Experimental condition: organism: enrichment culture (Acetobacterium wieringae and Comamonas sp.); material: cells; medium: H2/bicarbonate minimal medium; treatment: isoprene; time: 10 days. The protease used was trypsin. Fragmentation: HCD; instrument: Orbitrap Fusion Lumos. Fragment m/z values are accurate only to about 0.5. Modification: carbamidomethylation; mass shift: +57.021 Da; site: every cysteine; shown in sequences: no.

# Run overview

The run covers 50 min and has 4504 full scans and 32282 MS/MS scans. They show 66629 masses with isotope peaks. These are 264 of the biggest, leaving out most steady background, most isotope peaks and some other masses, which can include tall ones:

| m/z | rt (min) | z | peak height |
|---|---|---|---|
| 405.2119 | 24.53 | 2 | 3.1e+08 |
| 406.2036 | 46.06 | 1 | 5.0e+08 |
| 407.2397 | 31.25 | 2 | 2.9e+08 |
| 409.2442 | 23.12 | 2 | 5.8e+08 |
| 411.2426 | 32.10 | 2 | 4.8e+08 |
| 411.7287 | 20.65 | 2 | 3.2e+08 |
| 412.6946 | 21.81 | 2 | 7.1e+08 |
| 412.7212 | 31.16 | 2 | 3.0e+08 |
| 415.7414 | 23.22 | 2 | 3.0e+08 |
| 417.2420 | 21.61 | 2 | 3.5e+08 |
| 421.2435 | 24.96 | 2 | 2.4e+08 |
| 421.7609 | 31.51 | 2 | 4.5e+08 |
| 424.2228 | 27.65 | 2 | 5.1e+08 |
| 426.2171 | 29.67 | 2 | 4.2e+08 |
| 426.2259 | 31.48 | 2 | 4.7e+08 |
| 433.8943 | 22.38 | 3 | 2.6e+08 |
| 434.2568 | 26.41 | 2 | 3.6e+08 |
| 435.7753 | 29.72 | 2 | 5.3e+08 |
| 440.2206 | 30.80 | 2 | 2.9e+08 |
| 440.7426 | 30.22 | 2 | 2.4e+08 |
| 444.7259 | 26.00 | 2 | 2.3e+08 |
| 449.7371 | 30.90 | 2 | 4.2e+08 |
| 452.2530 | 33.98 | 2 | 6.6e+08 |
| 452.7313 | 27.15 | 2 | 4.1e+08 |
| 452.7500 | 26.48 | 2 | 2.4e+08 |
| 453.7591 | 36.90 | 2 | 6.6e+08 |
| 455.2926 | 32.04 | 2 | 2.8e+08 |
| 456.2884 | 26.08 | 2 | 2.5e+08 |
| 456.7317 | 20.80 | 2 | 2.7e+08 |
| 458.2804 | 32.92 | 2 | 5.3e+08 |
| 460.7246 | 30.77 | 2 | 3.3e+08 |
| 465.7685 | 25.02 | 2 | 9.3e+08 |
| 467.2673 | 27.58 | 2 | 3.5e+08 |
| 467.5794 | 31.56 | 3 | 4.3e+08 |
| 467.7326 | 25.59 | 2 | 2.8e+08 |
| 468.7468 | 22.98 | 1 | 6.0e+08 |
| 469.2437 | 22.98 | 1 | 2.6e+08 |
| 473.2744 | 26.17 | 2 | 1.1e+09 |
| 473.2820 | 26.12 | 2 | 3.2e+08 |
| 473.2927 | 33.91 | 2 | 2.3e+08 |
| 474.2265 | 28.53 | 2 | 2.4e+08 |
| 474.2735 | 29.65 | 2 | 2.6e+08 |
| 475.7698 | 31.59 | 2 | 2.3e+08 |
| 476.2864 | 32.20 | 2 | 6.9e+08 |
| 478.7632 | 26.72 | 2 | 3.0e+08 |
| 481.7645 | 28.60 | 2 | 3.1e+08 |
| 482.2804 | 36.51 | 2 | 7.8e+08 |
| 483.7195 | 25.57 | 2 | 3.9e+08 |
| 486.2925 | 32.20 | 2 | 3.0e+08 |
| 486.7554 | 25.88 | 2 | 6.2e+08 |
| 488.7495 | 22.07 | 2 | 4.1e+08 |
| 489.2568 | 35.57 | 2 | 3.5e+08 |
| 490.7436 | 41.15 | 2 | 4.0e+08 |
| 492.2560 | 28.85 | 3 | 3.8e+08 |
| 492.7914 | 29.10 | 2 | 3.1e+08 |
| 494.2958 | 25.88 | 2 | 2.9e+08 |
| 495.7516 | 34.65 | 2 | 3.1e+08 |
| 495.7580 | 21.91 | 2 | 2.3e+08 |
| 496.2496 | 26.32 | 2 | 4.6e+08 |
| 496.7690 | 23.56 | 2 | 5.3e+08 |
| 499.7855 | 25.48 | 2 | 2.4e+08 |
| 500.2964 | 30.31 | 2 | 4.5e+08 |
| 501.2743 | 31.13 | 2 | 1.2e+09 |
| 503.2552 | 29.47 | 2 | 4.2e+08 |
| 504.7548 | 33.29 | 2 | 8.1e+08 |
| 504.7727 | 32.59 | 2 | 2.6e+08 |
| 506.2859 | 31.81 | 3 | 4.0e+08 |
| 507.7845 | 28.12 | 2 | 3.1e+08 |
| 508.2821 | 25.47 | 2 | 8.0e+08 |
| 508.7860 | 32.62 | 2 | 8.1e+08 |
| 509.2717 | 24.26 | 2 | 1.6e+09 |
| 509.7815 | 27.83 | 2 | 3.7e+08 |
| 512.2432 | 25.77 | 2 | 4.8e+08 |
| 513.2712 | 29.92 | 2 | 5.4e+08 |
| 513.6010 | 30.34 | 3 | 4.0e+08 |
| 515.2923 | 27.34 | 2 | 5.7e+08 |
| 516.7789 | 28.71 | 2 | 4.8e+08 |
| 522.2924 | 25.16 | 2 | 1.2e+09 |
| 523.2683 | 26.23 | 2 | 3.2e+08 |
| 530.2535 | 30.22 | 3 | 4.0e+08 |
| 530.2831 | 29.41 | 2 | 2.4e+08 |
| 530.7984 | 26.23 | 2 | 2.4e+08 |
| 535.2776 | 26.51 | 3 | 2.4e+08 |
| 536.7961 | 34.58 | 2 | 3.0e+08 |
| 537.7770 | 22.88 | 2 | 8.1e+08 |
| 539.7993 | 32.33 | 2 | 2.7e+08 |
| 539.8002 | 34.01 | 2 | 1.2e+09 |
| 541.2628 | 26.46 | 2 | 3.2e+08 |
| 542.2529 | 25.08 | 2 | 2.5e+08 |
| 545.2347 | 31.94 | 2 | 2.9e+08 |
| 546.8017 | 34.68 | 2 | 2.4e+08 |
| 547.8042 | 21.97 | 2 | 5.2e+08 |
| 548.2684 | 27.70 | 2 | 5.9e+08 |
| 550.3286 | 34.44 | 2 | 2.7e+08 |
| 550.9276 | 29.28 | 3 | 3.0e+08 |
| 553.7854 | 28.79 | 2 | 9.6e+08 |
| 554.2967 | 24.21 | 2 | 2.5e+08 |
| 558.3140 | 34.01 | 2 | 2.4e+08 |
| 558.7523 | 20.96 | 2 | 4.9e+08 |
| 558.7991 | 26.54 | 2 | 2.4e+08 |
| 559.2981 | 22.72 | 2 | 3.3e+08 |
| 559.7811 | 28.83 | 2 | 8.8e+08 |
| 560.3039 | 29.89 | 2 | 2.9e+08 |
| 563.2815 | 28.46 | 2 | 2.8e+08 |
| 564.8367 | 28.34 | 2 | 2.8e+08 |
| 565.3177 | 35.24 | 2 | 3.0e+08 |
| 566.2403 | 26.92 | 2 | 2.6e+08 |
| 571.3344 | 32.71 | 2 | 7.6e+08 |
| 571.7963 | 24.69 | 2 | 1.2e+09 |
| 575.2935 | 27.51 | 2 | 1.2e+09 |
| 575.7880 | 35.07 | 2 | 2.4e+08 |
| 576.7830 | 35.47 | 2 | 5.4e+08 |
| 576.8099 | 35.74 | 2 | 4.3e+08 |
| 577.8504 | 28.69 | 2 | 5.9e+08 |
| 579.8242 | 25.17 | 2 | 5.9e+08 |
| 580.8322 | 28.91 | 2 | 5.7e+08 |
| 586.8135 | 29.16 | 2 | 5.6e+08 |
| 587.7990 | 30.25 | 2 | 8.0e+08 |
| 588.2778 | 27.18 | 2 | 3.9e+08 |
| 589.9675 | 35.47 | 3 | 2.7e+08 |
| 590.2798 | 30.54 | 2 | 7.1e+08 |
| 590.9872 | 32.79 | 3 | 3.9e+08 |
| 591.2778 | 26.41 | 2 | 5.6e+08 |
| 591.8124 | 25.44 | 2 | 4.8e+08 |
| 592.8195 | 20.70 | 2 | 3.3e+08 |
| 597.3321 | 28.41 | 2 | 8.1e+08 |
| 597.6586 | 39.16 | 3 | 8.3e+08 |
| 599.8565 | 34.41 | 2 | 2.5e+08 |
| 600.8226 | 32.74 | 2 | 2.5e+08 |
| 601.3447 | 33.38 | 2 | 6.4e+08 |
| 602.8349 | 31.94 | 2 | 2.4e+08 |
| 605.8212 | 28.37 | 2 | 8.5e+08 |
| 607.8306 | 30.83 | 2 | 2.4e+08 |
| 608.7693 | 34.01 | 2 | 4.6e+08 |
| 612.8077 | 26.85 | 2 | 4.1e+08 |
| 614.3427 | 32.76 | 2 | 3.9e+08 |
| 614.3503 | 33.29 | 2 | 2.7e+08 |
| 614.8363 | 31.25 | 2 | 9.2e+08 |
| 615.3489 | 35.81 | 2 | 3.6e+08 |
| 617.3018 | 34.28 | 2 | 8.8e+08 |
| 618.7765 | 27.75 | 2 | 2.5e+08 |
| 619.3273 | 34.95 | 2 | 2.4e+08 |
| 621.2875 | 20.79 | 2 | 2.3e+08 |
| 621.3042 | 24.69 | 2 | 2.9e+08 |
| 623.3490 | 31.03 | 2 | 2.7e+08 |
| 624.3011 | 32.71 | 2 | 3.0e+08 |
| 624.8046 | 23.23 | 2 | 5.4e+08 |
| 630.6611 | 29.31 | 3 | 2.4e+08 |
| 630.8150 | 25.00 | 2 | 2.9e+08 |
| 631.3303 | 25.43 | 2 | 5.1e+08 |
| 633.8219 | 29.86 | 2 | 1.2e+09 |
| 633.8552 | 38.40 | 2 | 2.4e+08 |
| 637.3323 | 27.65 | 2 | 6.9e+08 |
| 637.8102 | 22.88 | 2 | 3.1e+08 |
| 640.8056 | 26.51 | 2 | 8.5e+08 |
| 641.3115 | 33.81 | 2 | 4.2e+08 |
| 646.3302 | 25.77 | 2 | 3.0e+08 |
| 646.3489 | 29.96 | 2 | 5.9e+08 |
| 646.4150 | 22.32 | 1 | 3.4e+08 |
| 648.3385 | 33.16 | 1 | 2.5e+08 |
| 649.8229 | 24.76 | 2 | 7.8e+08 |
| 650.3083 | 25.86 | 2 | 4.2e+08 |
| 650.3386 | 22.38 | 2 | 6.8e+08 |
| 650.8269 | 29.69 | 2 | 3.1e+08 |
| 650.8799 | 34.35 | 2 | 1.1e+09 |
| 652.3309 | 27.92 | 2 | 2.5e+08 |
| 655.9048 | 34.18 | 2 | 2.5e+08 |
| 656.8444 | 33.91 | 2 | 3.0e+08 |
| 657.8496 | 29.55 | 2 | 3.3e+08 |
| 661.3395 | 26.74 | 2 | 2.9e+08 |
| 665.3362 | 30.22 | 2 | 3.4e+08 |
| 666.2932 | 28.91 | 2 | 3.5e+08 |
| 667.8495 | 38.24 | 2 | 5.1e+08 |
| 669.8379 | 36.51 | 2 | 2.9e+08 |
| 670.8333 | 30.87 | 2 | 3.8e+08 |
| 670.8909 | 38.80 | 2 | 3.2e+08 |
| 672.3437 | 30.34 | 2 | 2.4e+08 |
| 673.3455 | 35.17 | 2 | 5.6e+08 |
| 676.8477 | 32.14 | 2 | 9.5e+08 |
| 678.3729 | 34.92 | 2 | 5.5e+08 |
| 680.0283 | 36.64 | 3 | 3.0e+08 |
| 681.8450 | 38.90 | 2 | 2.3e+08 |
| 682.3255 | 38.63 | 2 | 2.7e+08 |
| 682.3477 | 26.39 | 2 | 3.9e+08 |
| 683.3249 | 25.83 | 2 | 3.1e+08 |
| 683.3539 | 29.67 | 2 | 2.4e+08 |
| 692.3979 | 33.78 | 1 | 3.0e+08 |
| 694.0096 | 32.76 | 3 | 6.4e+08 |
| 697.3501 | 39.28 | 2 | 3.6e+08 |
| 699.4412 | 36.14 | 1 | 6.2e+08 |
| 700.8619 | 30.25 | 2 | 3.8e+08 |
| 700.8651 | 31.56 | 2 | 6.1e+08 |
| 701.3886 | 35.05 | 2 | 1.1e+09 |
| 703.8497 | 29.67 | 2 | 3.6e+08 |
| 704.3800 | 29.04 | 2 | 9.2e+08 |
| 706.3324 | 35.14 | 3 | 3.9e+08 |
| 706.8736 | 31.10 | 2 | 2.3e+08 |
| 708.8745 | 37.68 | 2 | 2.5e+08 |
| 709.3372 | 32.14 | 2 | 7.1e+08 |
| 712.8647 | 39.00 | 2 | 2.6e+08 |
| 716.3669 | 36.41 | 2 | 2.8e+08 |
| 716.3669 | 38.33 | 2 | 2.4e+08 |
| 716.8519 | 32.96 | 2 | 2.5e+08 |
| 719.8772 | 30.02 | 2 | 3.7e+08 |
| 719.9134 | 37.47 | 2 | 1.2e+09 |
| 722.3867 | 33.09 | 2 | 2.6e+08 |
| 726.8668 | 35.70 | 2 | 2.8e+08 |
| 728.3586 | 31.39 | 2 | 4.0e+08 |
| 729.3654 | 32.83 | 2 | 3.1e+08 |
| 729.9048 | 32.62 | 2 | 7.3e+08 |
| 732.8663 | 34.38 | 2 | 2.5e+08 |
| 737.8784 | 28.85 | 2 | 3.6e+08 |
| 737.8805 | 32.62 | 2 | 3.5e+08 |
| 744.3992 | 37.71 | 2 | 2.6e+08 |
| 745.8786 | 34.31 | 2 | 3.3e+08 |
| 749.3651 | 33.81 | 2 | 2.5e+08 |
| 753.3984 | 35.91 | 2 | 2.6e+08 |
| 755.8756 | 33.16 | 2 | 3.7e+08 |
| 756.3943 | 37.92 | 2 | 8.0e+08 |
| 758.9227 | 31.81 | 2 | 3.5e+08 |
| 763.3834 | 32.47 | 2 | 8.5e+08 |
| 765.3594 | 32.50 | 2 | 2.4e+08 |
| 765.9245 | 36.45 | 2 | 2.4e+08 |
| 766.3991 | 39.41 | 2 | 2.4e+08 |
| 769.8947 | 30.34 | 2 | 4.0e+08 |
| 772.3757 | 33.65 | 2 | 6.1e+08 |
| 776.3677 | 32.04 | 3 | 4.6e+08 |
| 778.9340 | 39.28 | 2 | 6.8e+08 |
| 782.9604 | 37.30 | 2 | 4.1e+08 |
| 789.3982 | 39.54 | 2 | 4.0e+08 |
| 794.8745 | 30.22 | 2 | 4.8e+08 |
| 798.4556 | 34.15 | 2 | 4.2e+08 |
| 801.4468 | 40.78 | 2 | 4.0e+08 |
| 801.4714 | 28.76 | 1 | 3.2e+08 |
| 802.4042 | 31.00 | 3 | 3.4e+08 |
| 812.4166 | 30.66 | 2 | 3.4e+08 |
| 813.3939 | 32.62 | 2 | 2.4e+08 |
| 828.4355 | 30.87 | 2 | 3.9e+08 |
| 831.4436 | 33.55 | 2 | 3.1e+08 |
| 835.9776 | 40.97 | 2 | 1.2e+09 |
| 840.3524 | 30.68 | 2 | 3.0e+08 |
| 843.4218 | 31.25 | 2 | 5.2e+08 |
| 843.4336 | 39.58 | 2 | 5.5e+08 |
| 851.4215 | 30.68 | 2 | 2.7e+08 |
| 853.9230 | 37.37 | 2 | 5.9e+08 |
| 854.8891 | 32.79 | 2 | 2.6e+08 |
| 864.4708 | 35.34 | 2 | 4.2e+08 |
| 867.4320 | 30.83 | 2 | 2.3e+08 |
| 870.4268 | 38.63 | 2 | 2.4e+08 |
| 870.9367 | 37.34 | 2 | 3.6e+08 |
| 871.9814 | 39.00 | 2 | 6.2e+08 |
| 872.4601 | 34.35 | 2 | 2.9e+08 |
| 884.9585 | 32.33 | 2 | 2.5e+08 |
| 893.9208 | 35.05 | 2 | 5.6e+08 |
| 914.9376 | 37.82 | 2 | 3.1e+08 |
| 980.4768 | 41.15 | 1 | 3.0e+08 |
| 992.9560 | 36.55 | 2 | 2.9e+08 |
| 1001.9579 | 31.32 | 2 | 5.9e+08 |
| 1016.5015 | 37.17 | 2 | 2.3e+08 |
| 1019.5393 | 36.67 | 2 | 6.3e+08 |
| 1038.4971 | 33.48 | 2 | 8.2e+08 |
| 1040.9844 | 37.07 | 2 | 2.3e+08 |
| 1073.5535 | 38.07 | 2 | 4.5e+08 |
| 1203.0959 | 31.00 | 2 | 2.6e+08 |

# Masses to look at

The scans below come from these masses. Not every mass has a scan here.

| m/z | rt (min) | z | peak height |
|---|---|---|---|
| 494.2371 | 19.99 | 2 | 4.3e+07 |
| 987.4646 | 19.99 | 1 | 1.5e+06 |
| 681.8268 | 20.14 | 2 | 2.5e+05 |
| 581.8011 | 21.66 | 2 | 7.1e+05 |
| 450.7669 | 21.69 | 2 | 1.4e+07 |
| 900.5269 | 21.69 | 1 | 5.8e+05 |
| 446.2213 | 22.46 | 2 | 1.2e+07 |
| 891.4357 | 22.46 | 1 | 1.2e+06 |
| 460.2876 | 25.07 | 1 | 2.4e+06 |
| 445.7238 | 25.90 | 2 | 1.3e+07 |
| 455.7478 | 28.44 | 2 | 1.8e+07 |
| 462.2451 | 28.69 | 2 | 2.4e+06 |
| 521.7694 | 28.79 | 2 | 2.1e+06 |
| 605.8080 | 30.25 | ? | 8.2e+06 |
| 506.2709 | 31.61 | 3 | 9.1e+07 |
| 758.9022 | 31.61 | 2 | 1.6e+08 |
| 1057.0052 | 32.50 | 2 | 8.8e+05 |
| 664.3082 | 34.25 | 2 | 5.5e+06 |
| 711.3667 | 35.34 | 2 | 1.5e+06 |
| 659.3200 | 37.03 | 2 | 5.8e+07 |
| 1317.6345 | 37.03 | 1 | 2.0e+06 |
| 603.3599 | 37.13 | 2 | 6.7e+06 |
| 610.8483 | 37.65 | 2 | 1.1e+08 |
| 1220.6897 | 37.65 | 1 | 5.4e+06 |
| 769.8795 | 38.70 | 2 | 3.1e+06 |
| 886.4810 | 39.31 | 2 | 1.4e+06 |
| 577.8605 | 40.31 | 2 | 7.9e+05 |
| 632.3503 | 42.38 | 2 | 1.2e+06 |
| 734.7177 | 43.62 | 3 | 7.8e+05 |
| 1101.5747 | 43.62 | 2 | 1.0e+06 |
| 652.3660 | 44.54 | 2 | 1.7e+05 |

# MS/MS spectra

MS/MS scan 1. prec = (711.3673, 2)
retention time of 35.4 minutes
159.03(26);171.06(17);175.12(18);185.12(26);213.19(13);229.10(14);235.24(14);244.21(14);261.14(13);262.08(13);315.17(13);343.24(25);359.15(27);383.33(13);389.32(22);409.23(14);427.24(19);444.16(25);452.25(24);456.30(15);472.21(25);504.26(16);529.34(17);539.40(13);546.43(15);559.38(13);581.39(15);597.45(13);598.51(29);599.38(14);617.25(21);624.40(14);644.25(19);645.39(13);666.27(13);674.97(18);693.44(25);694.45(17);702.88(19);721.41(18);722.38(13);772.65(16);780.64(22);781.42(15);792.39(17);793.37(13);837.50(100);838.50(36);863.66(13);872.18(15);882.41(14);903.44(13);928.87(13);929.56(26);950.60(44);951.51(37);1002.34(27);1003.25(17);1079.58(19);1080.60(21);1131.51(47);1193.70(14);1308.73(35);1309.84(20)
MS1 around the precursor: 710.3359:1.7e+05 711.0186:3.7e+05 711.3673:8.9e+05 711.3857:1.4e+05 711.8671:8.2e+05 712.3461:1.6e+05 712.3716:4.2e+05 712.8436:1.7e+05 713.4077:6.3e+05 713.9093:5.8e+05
Ions assigned: y1 = 175.12 | y3 = 389.32 | y4 = 504.26 | y6 = 780.64 | y7 = 837.50 | y8 = 950.60 | y9 = 1079.58 | y10 = 1193.70 | y10^2 = 597.45 | y11 = 1308.73 | b2 = 229.10 | b3 = 343.24 | b4 = 472.21 | b6-H2O = 624.40 | a3 = 315.17 | y7 iso1 = 838.50 | y11 iso1 = 1309.84
Plausible peptides: {"IN[Deamidated]NELGYIDITR": 0.99}

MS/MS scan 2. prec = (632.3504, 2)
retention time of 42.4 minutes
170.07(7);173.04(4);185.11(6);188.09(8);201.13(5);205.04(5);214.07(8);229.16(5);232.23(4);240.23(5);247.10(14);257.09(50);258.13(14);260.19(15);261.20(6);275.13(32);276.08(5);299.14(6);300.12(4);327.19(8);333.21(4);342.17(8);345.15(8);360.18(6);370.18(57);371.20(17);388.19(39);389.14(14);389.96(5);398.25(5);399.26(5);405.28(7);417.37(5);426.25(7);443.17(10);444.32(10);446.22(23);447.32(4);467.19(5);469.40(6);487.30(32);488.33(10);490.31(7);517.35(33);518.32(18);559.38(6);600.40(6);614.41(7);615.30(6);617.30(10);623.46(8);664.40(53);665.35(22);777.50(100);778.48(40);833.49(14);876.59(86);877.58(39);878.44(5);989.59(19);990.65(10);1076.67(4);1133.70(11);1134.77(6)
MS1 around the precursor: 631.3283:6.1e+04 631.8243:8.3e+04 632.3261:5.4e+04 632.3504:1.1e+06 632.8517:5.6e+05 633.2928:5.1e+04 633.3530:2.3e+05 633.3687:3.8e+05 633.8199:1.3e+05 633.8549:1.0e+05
Ions assigned: y2 = 260.19 | y4 = 446.22 | y5 = 517.35 | y6 = 664.40 | y7 = 777.50 | y8 = 876.59 | y9 = 989.59 | y10 = 1076.67 | y11 = 1133.70 | b2 = 188.09 | b3 = 275.13 | b4 = 388.19 | b5 = 487.30 | b6 = 600.40 | b2-H2O = 170.07 | b3-H2O = 257.09 | b4-H2O = 370.18 | b5-H2O = 469.40 | a3 = 247.10 | a4 = 360.18 | p-H2O^2 = 623.46 | b4-H2O iso1 = 371.20 | b4 iso1 = 389.14 | y4 iso1 = 447.32 | b5 iso1 = 488.33 | y6 iso1 = 665.35 | y7 iso1 = 778.48 | y8 iso1 = 877.58 | y9 iso1 = 990.65 | y11 iso1 = 1134.77
Plausible peptides: {"[Carbamyl]-SGSLVIFAGELK": 0.85, "another sequence or form": 0.15}

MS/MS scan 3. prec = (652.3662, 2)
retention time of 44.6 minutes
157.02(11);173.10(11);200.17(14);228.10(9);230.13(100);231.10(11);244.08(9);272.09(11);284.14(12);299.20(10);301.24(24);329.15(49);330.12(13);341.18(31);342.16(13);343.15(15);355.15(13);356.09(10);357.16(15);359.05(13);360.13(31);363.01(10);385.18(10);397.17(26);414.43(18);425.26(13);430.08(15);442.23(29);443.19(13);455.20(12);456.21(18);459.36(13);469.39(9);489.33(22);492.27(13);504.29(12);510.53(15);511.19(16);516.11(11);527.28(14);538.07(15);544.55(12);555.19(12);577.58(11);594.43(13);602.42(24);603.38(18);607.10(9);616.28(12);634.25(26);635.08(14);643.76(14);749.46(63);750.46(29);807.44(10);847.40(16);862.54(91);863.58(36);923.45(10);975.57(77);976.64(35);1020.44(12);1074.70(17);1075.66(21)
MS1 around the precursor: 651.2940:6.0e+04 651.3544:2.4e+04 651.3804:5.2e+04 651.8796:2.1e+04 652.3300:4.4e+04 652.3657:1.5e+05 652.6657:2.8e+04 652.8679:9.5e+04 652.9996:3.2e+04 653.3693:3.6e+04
Ions assigned: y3 = 360.13 | y4 = 489.33 | y5 = 602.42 | y6 = 749.46 | y7 = 862.54 | y8 = 975.57 | y9 = 1074.70 | y9^2 = 538.07 | b2 = 230.13 | b3 = 329.15 | b4 = 442.23 | b4-NH3 = 425.26 | a3 = 301.24 | y6 iso1 = 750.46 | y7 iso1 = 863.58 | y8 iso1 = 976.64
Plausible peptides: {"NN[Deamidated]VLLFLENVK": 0.65, "N[Deamidated]NVLLFLENVK": 0.35}

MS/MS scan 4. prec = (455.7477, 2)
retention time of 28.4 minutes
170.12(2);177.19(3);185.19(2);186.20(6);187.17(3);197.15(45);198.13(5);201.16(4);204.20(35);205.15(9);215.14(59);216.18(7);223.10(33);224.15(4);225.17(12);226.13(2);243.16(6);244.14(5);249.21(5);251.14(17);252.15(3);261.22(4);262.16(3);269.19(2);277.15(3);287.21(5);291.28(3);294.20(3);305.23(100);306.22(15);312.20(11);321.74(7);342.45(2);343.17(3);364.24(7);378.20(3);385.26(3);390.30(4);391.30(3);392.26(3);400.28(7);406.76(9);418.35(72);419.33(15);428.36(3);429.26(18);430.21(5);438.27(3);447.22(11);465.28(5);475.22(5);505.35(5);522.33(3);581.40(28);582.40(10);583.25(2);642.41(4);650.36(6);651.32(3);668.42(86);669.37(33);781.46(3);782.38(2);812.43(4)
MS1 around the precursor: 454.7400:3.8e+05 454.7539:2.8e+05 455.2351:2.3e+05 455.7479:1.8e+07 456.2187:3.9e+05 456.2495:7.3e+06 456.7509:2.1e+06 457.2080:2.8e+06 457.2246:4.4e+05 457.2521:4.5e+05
Ions assigned: y2 = 204.20 | y3 = 305.23 | y4 = 418.35 | y5 = 581.40 | y6 = 668.42 | y7 = 781.46 | b2 = 243.16 | y2-H2O = 186.20 | y3-H2O = 287.21 | y4-H2O = 400.28 | y6-H2O = 650.36 | b2-H2O = 225.17 | b3-H2O = 312.20 | b4-H2O = 475.22 | a2 = 215.14 | a4 = 465.28 | y4 iso1 = 419.33 | y5 iso1 = 582.40 | y6 iso1 = 669.37
Plausible peptides: {"ELSYITGK": 0.99}

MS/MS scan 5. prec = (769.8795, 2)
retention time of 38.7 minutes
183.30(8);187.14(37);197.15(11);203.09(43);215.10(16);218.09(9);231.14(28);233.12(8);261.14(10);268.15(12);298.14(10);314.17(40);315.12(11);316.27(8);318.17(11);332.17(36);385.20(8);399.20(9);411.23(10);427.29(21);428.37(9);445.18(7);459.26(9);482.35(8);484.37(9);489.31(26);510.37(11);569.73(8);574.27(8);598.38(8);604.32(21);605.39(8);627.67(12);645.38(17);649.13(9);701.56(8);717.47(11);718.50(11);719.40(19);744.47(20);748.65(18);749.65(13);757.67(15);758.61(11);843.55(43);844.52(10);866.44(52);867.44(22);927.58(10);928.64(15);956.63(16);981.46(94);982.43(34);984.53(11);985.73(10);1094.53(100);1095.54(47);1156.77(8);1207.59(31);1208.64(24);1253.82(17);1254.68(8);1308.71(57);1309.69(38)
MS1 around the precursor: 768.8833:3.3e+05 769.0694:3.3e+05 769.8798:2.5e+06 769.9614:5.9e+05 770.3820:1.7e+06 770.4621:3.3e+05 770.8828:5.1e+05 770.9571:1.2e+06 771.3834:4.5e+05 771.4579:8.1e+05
Ions assigned: y4 = 489.31 | y5 = 604.32 | y6 = 719.40 | y7 = 866.44 | y8 = 981.46 | y9 = 1094.53 | y10 = 1207.59 | y11 = 1308.71 | b2 = 231.14 | b3 = 332.17 | b4 = 445.18 | y8-H2O^2 = 482.35 | b3-H2O = 314.17 | b4-H2O = 427.29 | a2 = 203.09 | a6 = 645.38 | y5 iso1 = 605.39 | y7 iso1 = 867.44 | y8 iso1 = 982.43 | y9 iso1 = 1095.54 | y10 iso1 = 1208.64 | y11 iso1 = 1309.69
Plausible peptides: {"MVTIIDFDDNLSR": 0.99}

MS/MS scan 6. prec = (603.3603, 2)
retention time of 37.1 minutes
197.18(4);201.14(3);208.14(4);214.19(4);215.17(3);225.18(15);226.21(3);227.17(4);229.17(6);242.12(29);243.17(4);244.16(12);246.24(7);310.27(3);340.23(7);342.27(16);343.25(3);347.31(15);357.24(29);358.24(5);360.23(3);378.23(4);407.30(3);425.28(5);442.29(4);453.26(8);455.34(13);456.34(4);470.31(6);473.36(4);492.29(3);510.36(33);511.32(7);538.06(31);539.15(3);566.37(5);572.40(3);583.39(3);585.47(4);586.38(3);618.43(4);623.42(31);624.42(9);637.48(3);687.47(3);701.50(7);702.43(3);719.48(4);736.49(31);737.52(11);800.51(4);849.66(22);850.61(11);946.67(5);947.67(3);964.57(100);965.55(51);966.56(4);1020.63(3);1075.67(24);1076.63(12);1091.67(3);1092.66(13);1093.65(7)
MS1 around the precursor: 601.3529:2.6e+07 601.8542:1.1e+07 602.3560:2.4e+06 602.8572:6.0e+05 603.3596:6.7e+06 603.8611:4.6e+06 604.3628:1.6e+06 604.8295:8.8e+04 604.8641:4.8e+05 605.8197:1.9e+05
Ions assigned: y2 = 246.24 | y3 = 347.31 | y4 = 510.36 | y5 = 623.42 | y6 = 736.49 | y7 = 849.66 | y7^2 = 425.28 | y8 = 964.57 | y9 = 1092.66 | b2 = 242.12 | b3 = 357.24 | b4 = 470.31 | b5 = 583.39 | y2-NH3 = 229.17 | y4-H2O = 492.29 | y6-NH3 = 719.48 | y8-H2O = 946.67 | y9-NH3 = 1075.67 | y9-H2O^2 = 538.06 | b2-NH3 = 225.18 | b3-NH3 = 340.23 | b4-NH3 = 453.26 | b5-NH3 = 566.37 | a2 = 214.19 | a4 = 442.29 | b3 iso1 = 358.24 | y4 iso1 = 511.32 | y5 iso1 = 624.42 | y6 iso1 = 737.52 | y7 iso1 = 850.61 | y8 iso1 = 965.55 | y9-NH3 iso1 = 1076.63 | y9 iso1 = 1093.65
Plausible peptides: {"LQDLLIYTVK": 0.99}

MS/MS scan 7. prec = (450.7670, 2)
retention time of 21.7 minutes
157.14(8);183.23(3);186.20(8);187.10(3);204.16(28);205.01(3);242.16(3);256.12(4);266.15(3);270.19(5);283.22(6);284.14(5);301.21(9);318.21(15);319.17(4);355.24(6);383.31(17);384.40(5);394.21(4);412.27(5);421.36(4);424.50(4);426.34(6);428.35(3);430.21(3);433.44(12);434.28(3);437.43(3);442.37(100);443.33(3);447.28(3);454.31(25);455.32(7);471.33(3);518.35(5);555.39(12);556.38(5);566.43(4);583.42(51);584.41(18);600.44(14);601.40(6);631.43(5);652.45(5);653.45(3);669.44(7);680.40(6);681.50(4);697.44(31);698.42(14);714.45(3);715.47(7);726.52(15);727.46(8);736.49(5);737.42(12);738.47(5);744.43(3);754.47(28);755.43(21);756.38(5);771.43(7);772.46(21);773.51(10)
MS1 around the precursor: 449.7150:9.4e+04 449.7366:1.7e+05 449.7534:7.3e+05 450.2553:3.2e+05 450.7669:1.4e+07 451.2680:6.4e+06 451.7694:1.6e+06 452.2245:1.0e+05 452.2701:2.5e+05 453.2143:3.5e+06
Ions assigned: y2 = 204.16 | y3 = 318.21 | y4 = 447.28 | y5 = 518.35 | y6 = 631.43 | y7 = 744.43 | b2 = 270.19 | b3 = 383.31 | b4 = 454.31 | b5 = 583.42 | b6 = 697.44 | b7 = 754.47 | y2-H2O = 186.20 | y3-NH3 = 301.21 | y4-NH3 = 430.21 | b5-NH3 = 566.43 | b6-NH3 = 680.40 | b7-H2O = 736.49 | b7-NH3 = 737.42 | a2 = 242.16 | a3 = 355.24 | a4 = 426.34 | a5 = 555.39 | a6 = 669.44 | y7-H2O or a7 = 726.52 | b3 iso1 = 384.40 | b4 iso1 = 455.32 | b5 iso1 = 584.41 | b6 iso1 = 698.42 | b7-NH3 iso1 = 738.47
Plausible peptides: {"RILAENGK": 0.99}

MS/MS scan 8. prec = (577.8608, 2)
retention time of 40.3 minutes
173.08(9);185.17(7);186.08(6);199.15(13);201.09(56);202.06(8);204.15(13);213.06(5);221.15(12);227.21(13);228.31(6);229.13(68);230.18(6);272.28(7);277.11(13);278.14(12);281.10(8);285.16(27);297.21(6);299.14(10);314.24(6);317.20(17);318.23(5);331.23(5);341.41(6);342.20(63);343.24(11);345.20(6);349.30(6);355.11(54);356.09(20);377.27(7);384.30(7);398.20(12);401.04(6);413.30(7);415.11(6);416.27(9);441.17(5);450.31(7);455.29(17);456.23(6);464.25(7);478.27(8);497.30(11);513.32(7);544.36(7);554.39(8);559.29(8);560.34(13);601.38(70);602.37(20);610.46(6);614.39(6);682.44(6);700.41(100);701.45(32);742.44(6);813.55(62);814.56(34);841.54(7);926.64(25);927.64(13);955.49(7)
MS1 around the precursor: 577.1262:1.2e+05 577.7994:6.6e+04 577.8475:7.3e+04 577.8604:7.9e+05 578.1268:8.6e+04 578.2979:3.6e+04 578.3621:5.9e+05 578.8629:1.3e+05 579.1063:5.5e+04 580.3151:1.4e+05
Ions assigned: y2 = 204.15 | y3 = 317.20 | y4 = 416.27 | y5 = 544.36 | y6 = 601.38 | y7 = 700.41 | y8 = 813.55 | y9 = 926.64 | b2 = 229.13 | b3 = 342.20 | b4 = 455.29 | b5 = 554.39 | y3-H2O = 299.14 | y4-H2O = 398.20 | y7-H2O = 682.44 | a2 = 201.09 | a3 = 314.24 | b4 iso1 = 456.23 | y6 iso1 = 602.37 | y7 iso1 = 701.45 | y8 iso1 = 814.56 | y9 iso1 = 927.64
Plausible peptides: {"DLLLVGQVLGK": 0.99}

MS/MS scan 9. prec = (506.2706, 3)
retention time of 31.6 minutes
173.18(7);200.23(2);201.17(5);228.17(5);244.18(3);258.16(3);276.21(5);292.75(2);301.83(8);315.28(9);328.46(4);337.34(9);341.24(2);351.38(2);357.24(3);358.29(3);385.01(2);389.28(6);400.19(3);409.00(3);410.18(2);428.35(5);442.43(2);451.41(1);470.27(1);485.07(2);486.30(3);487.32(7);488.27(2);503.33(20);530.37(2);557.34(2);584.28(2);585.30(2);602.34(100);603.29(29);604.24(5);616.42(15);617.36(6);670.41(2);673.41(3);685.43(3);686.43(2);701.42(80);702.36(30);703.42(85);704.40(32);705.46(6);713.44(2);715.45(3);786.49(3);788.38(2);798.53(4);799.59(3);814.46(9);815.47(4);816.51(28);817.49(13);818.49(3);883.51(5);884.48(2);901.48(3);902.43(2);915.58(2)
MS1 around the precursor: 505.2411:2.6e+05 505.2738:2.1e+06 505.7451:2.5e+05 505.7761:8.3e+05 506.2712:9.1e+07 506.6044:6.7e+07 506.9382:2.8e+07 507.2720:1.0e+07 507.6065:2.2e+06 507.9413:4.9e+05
Ions assigned: y2 = 276.21 | y3 = 389.28 | y4 = 503.33 | y5 = 616.42 | y6 = 703.42 | y7 = 816.51 | y7^2 = 409.00 | y8 = 915.58 | y12^2 = 715.45 | b2 = 244.18 | b3 = 358.29 | b4 = 487.32 | b5 = 602.34 | b5^2 = 301.83 | b6 = 701.42 | b6^2 = 351.38 | b7 = 814.46 | b8 = 901.48 | y2-H2O = 258.16 | y4-NH3 = 486.30 | y7-H2O = 798.53 | b5-H2O = 584.28 | b8-H2O = 883.51 | b4 iso1 = 488.27 | b5 iso1 = 603.29 | y5 iso1 = 617.36 | b6 iso1 = 702.36 | y6 iso1 = 704.40 | y7-H2O iso1 = 799.59 | b7 iso1 = 815.47 | y7 iso1 = 817.49 | b8 iso1 = 902.43
Plausible peptides: {"SRNEDVLSINLEK": 0.99}

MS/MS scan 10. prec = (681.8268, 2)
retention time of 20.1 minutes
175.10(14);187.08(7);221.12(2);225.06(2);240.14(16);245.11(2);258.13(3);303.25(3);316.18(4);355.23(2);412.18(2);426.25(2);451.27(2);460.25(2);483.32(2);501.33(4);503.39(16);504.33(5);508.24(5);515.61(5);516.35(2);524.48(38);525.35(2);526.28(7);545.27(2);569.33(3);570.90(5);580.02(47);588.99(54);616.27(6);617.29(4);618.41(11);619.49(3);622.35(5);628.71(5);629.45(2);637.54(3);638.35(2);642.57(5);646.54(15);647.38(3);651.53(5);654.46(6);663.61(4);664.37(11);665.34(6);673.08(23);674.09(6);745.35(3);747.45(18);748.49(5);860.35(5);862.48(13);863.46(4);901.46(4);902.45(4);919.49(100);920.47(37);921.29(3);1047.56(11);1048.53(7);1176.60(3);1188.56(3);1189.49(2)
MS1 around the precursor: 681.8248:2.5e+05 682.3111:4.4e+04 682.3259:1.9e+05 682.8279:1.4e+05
Ions assigned: y1 = 175.10 | y2 = 303.25 | y4 = 503.39 | y5 = 618.41 | y6 = 747.45 | y7 = 862.48 | y8 = 919.49 | y8^2 = 460.25 | y9 = 1047.56 | y9^2 = 524.48 | y10 = 1176.60 | y10^2 = 588.99 | y11^2 = 646.54 | b2 = 187.08 | b3 = 316.18 | b5 = 501.33 | b6 = 616.27 | b7 = 745.35 | b8 = 860.35 | b11 = 1188.56 | y8-H2O = 901.46 | y10-H2O^2 = 580.02 | b4-H2O = 426.25 | b5-H2O = 483.32 | p-H2O^2 = 673.08 | y4 iso1 = 504.33 | y5 iso1 = 619.49 | y6 iso1 = 748.49 | y7 iso1 = 863.46 | y8 iso1 = 920.47 | y9 iso1 = 1048.53 | b11 iso1 = 1189.49
Plausible peptides: {"ADEKGDEDSLKR": 0.99}

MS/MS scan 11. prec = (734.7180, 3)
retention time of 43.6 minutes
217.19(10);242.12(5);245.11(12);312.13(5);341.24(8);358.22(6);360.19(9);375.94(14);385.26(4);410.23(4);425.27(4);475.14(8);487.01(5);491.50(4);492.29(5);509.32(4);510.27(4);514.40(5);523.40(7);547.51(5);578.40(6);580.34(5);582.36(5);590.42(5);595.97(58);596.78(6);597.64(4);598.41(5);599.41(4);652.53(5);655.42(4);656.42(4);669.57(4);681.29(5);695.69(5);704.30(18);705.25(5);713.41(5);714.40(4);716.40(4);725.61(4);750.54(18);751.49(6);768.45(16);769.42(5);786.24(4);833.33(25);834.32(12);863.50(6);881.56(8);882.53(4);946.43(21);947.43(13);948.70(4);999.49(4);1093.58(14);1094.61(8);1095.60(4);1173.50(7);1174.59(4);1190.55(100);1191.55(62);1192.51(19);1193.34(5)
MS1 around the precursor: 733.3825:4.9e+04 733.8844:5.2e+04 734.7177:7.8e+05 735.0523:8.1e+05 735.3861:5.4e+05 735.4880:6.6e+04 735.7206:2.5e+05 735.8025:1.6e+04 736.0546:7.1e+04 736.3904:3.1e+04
Ions assigned: y3 = 360.19 | y4 = 475.14 | y6 = 704.30 | y7 = 833.33 | y8 = 946.43 | y9 = 1093.58 | y10 = 1190.55 | y10^2 = 595.97 | y11^2 = 652.53 | b2 = 242.12 | b3 = 341.24 | b6 = 598.41 | y10-NH3 = 1173.50 | b4-H2O = 410.23 | b5-H2O = 509.32 | b5-NH3 = 510.27 | b6-H2O = 580.34 | b8-H2O = 768.45 | b9-H2O = 881.56 | y6 iso1 = 705.25 | y7 iso1 = 834.32 | y8 iso1 = 947.43 | y9 iso1 = 1094.61 | y10-NH3 iso1 = 1174.59 | y10 iso1 = 1191.55
Plausible peptides: {"QIVSVATSLIPFLENDDANR": 0.99}

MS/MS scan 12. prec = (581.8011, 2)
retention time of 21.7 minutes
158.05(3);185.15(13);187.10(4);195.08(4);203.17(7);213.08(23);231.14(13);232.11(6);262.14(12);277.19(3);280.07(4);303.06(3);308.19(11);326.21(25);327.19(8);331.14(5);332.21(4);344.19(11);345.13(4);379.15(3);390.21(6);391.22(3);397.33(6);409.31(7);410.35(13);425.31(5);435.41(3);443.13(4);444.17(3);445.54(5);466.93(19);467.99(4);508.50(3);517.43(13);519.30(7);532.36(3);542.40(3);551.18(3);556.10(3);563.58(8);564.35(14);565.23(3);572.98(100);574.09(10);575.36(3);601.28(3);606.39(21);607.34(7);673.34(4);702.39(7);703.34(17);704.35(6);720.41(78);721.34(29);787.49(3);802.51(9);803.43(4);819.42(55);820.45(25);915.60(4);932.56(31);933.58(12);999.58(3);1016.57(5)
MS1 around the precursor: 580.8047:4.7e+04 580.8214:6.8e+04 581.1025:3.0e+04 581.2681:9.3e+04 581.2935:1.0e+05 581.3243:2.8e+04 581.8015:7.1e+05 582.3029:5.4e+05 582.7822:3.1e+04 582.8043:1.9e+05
Ions assigned: y2 = 262.14 | y3 = 390.21 | y4 = 519.30 | y5 = 606.39 | y6 = 720.41 | y7 = 819.42 | y7^2 = 410.35 | y8 = 932.56 | y8^2 = 466.93 | y9^2 = 517.43 | b2 = 231.14 | b3 = 344.19 | y6-H2O = 702.39 | y6-NH3 = 703.34 | y7-NH3 = 802.51 | y8-NH3 = 915.60 | b2-H2O = 213.08 | b3-H2O = 326.21 | b4-H2O = 425.31 | b9-NH3 = 999.58 | a2 = 203.17 | p-H2O^2 = 572.98 | y5 iso1 = 607.34 | y6-NH3 iso1 = 704.35 | y6 iso1 = 721.34 | y7-NH3 iso1 = 803.43 | y7 iso1 = 820.45 | y8 iso1 = 933.58
Plausible peptides: {"ETLVNSEKDK": 0.99}

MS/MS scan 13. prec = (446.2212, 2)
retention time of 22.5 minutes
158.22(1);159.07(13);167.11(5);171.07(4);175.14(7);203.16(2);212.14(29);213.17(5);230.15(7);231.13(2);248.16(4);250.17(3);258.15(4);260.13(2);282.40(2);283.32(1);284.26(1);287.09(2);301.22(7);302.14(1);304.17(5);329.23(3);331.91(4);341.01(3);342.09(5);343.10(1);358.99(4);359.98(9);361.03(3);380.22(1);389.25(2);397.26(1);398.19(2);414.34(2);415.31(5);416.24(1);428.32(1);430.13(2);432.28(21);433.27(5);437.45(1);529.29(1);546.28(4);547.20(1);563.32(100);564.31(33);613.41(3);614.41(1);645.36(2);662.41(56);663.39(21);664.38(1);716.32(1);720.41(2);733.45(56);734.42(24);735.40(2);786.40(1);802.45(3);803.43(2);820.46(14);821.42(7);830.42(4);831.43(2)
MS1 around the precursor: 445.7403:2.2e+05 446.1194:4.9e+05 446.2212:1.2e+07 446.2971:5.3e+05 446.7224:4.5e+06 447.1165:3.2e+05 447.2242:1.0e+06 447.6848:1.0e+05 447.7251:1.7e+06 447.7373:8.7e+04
Ions assigned: y1 = 175.14 | y2 = 304.17 | y3 = 432.28 | y4 = 563.32 | y5 = 662.41 | y5^2 = 331.91 | y6 = 733.45 | y7 = 820.46 | b2 = 159.07 | b3 = 230.15 | b4 = 329.23 | y3-H2O = 414.34 | y3-NH3 = 415.31 | y4-NH3 = 546.28 | y7-H2O = 802.45 | b3-H2O = 212.14 | a4 = 301.22 | y3-NH3 iso1 = 416.24 | y3 iso1 = 433.27 | y4-NH3 iso1 = 547.20 | y4 iso1 = 564.31 | y5 iso1 = 663.39 | y6 iso1 = 734.42 | y7 iso1 = 821.42
Plausible peptides: {"ASAVMQER": 0.99}

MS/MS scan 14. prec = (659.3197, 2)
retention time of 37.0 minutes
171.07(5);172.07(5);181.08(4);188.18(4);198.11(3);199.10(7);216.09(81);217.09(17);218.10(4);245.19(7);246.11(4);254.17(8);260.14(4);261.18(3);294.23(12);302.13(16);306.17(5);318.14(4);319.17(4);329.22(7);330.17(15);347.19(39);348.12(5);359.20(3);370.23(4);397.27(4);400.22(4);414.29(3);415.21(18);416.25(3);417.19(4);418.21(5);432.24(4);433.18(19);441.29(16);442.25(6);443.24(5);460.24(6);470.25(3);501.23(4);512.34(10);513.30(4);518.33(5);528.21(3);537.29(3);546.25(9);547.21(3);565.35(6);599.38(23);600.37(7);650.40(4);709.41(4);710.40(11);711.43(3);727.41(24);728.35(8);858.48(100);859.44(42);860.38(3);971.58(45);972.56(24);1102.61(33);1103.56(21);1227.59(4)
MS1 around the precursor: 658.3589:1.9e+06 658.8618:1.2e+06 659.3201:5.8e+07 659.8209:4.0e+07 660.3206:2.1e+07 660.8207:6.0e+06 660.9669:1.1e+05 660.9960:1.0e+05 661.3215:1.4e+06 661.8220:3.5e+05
Ions assigned: y2 = 294.23 | y3 = 441.29 | y4 = 512.34 | y5 = 599.38 | y6 = 727.41 | y7 = 858.48 | y8 = 971.58 | y9 = 1102.61 | b2 = 216.09 | b3 = 347.19 | b4 = 460.24 | y6-H2O = 709.41 | y6-NH3 = 710.40 | b2-H2O = 198.11 | b2-NH3 = 199.10 | b3-H2O = 329.22 | b3-NH3 = 330.17 | a2 = 188.18 | a4 = 432.24 | p-H2O^2 = 650.40 | y4 iso1 = 513.30 | y5 iso1 = 600.37 | y6-NH3 iso1 = 711.43 | y6 iso1 = 728.35 | y7 iso1 = 859.44 | y8 iso1 = 972.56 | y9 iso1 = 1103.56
Plausible peptides: {"TNMIMQSAFFK": 0.99}

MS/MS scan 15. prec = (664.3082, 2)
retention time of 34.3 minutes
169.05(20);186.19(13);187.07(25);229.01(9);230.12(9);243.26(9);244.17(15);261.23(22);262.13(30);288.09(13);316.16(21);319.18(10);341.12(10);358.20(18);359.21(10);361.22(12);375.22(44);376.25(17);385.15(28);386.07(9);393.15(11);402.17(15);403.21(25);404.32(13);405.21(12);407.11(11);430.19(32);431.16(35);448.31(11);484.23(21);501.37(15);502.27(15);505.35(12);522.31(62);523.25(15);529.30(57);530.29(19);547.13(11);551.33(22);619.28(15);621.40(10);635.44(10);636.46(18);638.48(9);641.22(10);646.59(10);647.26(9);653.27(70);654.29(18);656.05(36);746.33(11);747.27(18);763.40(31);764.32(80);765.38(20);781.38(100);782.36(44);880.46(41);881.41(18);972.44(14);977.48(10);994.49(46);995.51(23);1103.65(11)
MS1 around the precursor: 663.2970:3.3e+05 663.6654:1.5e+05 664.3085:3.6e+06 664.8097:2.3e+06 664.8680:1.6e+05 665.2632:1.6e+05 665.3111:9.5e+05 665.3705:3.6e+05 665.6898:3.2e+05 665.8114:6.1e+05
Ions assigned: y2 = 261.23 | y3 = 375.22 | y4 = 522.31 | y5 = 653.27 | y6 = 781.38 | y7 = 880.46 | y8 = 994.49 | b2 = 187.07 | b4 = 448.31 | b5 = 547.13 | y2-H2O = 243.26 | y2-NH3 = 244.17 | y3-NH3 = 358.20 | y6-NH3 = 764.32 | y8-NH3 = 977.48 | b2-H2O = 169.05 | b3-H2O = 316.16 | b4-H2O = 430.19 | b4-NH3 = 431.16 | b5-H2O = 529.30 | y4 iso1 = 523.25 | y5 iso1 = 654.29 | y6-NH3 iso1 = 765.38 | y6 iso1 = 782.36 | y7 iso1 = 881.41 | y8 iso1 = 995.51
Plausible peptides: {"EGFNVQMFNNK": 0.99}

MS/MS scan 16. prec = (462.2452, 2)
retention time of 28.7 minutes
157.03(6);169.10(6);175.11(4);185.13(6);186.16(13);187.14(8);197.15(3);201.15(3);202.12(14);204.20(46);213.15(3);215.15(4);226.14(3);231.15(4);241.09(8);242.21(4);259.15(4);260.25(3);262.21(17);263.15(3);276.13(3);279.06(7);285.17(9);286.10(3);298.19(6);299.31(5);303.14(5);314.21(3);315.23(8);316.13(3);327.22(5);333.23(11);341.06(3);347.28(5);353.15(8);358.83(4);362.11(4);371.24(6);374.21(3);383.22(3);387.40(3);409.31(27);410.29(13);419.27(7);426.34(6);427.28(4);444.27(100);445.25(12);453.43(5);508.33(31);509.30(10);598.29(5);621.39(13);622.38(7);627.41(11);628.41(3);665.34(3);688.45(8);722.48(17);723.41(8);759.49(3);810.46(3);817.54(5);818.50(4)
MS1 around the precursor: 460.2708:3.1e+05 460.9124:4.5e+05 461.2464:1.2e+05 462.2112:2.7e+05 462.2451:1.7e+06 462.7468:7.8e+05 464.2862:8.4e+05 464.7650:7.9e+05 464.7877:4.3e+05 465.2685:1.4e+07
Ions assigned: y2 = 262.21 | y3 = 409.31 | y4 = 508.33 | y5 = 621.39 | y6 = 722.48 | b2 = 202.12 | b3 = 303.14 | b2-NH3 = 185.13 | b3-H2O = 285.17 | b7-H2O = 759.49 | y4 iso1 = 509.30 | y5 iso1 = 622.38 | y6 iso1 = 723.41
Plausible peptides: {"SNTIVFDK": 0.85, "another sequence or form": 0.15}

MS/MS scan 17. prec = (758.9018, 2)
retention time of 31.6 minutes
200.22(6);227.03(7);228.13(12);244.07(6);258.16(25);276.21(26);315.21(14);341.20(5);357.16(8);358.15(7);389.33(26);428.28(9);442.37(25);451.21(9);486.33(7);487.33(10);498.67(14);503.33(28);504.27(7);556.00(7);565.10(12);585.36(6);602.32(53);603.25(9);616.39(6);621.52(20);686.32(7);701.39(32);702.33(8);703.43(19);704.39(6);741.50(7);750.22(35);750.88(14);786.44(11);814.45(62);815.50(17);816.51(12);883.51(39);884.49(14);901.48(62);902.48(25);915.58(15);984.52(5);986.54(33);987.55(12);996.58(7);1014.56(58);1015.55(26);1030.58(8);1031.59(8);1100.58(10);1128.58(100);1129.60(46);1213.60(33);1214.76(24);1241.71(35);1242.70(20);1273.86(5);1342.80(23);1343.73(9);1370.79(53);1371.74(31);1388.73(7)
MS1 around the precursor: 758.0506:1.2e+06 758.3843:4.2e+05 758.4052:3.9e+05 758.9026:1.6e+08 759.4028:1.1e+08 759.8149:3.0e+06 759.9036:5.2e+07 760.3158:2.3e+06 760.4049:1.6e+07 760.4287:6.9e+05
The same neutral mass as scan 9, in a different charge state and at about the same time. The peaks in common include that scan's b8, y2, y3, y4, y5, y6, y7 and y8.
Ions assigned: y2 = 276.21 | y3 = 389.33 | y4 = 503.33 | y5 = 616.39 | y6 = 703.43 | y7 = 816.51 | y8 = 915.58 | y9 = 1030.58 | y11 = 1273.86 | b2 = 244.07 | b4 = 487.33 | b5 = 602.32 | b6 = 701.39 | b7 = 814.45 | b8 = 901.48 | b9 = 1014.56 | b10 = 1128.58 | b10^2 = 565.10 | b11 = 1241.71 | b11^2 = 621.52 | b12 = 1370.79 | y2-H2O = 258.16 | y4-NH3 = 486.33 | b2-NH3 = 227.03 | b3-NH3 = 341.20 | b5-NH3 = 585.36 | b8-H2O = 883.51 | b9-H2O = 996.58 | a7 = 786.44 | a10 = 1100.58 | a12 = 1342.80 | p-H2O^2 = 750.22 | y4 iso1 = 504.27 | b5 iso1 = 603.25 | b6 iso1 = 702.33 | y6 iso1 = 704.39 | b7 iso1 = 815.50 | b8 iso1 = 902.48 | b9 iso1 = 1015.55 | b10 iso1 = 1129.60 | b11 iso1 = 1242.70 | b12 iso1 = 1371.74
Plausible peptides: {"SRNEDVLSINLEK": 0.99}

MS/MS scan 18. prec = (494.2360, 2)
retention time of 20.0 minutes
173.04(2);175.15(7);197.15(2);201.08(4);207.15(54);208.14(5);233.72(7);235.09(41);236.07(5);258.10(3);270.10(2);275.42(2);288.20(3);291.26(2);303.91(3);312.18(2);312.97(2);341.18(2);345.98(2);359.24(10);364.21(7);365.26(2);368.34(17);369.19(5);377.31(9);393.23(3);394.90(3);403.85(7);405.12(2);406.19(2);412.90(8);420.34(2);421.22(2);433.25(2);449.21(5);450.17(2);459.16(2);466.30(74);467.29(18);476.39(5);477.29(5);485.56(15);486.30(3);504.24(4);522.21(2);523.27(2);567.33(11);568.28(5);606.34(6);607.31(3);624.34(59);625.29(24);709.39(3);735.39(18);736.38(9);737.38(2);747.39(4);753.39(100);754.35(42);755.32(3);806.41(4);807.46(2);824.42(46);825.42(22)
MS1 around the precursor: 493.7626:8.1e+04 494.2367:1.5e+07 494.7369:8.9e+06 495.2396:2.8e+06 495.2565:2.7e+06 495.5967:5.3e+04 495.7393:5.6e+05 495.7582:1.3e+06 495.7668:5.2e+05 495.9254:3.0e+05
Ions assigned: y1 = 175.15 | y2 = 312.18 | y3 = 369.19 | y4 = 466.30 | y5 = 567.33 | y6 = 624.34 | y7 = 753.39 | y7^2 = 377.31 | y8 = 824.42 | b2 = 235.09 | b3 = 364.21 | b4 = 421.22 | b5 = 522.21 | y4-NH3 = 449.21 | y6-H2O = 606.34 | y7-H2O = 735.39 | y7-H2O^2 = 368.34 | y8-H2O = 806.41 | b5-H2O = 504.24 | a2 = 207.15 | a4 = 393.23 | p-H2O^2 = 485.56 | b3 iso1 = 365.26 | y4-NH3 iso1 = 450.17 | y4 iso1 = 467.29 | y5 iso1 = 568.28 | y6 iso1 = 625.29 | y7 iso1 = 754.35 | y8 iso1 = 825.42
Plausible peptides: {"YAEGTPGHR": 0.99}

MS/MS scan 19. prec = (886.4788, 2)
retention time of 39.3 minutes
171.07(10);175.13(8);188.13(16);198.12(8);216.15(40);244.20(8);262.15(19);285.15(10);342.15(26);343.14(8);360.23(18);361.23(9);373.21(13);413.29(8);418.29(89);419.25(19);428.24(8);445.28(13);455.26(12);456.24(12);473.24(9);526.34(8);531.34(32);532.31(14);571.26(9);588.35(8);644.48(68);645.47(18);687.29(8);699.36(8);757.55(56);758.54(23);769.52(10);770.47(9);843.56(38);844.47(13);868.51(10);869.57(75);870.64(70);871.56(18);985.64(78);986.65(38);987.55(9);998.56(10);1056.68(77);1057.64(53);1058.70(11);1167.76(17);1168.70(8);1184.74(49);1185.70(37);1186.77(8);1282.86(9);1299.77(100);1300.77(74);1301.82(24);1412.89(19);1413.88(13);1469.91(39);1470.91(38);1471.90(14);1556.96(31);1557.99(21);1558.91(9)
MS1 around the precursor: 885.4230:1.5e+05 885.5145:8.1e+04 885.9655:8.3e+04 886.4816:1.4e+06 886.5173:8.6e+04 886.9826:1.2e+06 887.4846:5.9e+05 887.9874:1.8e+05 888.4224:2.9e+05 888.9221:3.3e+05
Ions assigned: y1 = 175.13 | y2 = 262.15 | y3 = 361.23 | y4 = 418.29 | y5 = 531.34 | y6 = 644.48 | y7 = 757.55 | y8 = 870.64 | y9 = 985.64 | y10 = 1056.68 | y11 = 1184.74 | y12 = 1299.77 | y13 = 1412.89 | y14 = 1469.91 | y15 = 1556.96 | b2 = 216.15 | b4 = 360.23 | b5 = 473.24 | b6 = 588.35 | y2-H2O = 244.20 | y11-NH3 = 1167.76 | b2-H2O = 198.12 | b3-H2O = 285.15 | b4-H2O = 342.15 | b5-H2O = 455.26 | b5-NH3 = 456.24 | b6-NH3 = 571.26 | b7-NH3 = 699.36 | b10-NH3 = 998.56 | a2 = 188.13 | a5 = 445.28 | y4 iso1 = 419.25 | y5 iso1 = 532.31 | y6 iso1 = 645.47 | y7 iso1 = 758.54 | y8 iso1 = 871.56 | y9 iso1 = 986.65 | y10 iso1 = 1057.64 | y11-NH3 iso1 = 1168.70 | y11 iso1 = 1185.70 | y12 iso1 = 1300.77 | y13 iso1 = 1413.88 | y14 iso1 = 1470.91 | y15 iso1 = 1557.99
Plausible peptides: {"NTSGLDQADIILIGVSR": 0.99}

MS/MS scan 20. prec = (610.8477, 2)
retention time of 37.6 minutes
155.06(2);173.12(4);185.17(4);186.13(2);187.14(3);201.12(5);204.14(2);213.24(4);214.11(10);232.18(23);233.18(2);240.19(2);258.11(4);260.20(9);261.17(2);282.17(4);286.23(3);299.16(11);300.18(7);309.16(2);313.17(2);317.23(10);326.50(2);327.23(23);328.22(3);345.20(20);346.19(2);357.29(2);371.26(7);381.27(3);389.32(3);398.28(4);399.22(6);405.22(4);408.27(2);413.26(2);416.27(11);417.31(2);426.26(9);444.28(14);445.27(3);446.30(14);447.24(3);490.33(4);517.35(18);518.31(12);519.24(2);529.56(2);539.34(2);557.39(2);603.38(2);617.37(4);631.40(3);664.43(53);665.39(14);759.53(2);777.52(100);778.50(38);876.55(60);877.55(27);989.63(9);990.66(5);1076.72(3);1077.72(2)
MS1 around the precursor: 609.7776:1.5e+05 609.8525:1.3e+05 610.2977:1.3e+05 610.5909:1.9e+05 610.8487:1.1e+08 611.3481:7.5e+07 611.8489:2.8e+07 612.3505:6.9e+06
Relative to scan 2, this peptide measures about 43.01 Da lighter. Recurring here: that scan's y2, y4, y5, y6, y7, y8, y9 and y10. Shifted by that mass: scan 2's b3 to 232.18, b4 to 345.20, b5 to 444.28, b6 to 557.39.
Ions assigned: y2 = 260.20 | y4 = 446.30 | y5 = 517.35 | y6 = 664.43 | y7 = 777.52 | y8 = 876.55 | y9 = 989.63 | y10 = 1076.72 | b3 = 232.18 | b4 = 345.20 | b5 = 444.28 | b6 = 557.39 | y3-H2O = 371.26 | b3-H2O = 214.11 | b4-H2O = 327.23 | b5-H2O = 426.26 | b6-H2O = 539.34 | a3 = 204.14 | a4 = 317.23 | a5 = 416.27 | b5 iso1 = 445.27 | y4 iso1 = 447.24 | y6 iso1 = 665.39 | y7 iso1 = 778.50 | y8 iso1 = 877.55 | y9 iso1 = 990.66 | y10 iso1 = 1077.72
Plausible peptides: {"SGSLVIFAGELK": 0.99}

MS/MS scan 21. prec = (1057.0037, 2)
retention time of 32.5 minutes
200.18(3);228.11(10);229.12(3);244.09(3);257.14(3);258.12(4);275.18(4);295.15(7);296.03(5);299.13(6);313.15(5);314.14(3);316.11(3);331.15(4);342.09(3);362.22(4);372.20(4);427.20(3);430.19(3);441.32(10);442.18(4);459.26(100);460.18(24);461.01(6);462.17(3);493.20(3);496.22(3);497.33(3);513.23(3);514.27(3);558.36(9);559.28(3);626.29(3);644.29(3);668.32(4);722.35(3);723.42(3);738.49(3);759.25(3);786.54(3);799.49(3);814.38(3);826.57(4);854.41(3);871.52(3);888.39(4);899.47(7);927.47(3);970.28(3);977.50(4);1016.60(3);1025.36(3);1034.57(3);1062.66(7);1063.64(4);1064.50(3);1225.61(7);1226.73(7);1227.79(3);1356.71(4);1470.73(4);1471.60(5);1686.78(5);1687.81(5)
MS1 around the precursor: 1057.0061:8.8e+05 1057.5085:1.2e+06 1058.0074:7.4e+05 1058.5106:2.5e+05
Ions assigned: y2 = 275.18 | y3 = 362.22 | y4 = 459.26 | y5 = 558.36 | y8 = 899.47 | y9 = 1062.66 | y10 = 1225.61 | y11 = 1356.71 | y12 = 1470.73 | y14 = 1686.78 | b2 = 228.11 | b3 = 299.13 | b4 = 427.20 | b5 = 514.27 | b8 = 888.39 | y2-H2O = 257.14 | y2-NH3 = 258.12 | y4-H2O = 441.32 | b5-H2O = 496.22 | b6-NH3 = 626.29 | b9-NH3 = 1034.57 | a2 = 200.18 | y4 iso1 = 460.18 | y5 iso1 = 559.28 | y9 iso1 = 1063.64 | y14 iso1 = 1687.81
Plausible peptides: {"INAQSENMYYNNLVPSQK": 0.99}

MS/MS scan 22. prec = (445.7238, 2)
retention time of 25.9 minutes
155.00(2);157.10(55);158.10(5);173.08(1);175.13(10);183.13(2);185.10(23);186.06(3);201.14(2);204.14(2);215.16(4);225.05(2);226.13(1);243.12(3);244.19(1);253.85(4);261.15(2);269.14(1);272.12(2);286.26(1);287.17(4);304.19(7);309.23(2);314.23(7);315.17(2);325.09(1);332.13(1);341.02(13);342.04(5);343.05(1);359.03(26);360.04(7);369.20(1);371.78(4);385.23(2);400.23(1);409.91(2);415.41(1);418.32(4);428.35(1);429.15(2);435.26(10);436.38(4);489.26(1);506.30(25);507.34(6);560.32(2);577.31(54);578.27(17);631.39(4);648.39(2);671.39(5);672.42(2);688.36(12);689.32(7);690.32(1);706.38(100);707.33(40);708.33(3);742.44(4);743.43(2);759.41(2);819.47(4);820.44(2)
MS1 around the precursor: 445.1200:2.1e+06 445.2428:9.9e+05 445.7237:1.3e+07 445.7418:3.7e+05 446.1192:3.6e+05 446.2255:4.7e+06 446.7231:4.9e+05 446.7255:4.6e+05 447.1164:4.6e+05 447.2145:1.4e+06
Ions assigned: y1 = 175.13 | y2 = 304.19 | y3 = 435.26 | y4 = 506.30 | y4^2 = 253.85 | y5 = 577.31 | y6 = 706.38 | y7 = 819.47 | b2 = 185.10 | b3 = 314.23 | b4 = 385.23 | y2-NH3 = 287.17 | y3-NH3 = 418.32 | y5-NH3 = 560.32 | a2 = 157.10 | y6-H2O or a7 = 688.36 | y3 iso1 = 436.38 | y4 iso1 = 507.34 | y5 iso1 = 578.27 | y6 iso1 = 707.33 | y7 iso1 = 820.44
Plausible peptides: {"ALEAAMER": 0.99}

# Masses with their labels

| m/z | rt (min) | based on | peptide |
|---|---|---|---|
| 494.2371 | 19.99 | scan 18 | YAEGTPGHR |
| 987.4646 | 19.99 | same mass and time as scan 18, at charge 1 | YAEGTPGHR |
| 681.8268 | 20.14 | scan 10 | ADEKGDEDSLKR |
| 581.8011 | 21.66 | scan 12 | ETLVNSEKDK |
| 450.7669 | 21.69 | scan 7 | RILAENGK |
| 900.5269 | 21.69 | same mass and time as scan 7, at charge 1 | RILAENGK |
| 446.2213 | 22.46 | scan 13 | ASAVMQER |
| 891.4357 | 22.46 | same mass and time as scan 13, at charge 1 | ASAVMQER |
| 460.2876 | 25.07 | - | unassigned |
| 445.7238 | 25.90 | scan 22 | ALEAAMER |
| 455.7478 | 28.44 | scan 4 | ELSYITGK |
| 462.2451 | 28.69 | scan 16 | SNTIVFDK |
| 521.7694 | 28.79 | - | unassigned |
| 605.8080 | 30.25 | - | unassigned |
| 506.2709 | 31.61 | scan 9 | SRNEDVLSINLEK |
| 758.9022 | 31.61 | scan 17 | SRNEDVLSINLEK |
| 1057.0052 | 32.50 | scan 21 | INAQSENMYYNNLVPSQK |
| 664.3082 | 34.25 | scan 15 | EGFNVQMFNNK |
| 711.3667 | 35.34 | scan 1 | IN[Deamidated]NELGYIDITR |
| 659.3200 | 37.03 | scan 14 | TNMIMQSAFFK |
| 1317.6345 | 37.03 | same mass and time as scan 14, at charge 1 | TNMIMQSAFFK |
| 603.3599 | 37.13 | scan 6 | LQDLLIYTVK |
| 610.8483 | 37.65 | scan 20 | SGSLVIFAGELK |
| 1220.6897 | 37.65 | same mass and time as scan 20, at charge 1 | SGSLVIFAGELK |
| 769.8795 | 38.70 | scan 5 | MVTIIDFDDNLSR |
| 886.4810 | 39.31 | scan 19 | NTSGLDQADIILIGVSR |
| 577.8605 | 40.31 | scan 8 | DLLLVGQVLGK |
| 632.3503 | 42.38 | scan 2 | [Carbamyl]-SGSLVIFAGELK |
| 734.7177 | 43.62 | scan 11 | QIVSVATSLIPFLENDDANR |
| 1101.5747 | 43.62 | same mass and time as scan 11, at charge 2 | QIVSVATSLIPFLENDDANR |
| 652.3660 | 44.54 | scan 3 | NN[Deamidated]VLLFLENVK (site uncertain) |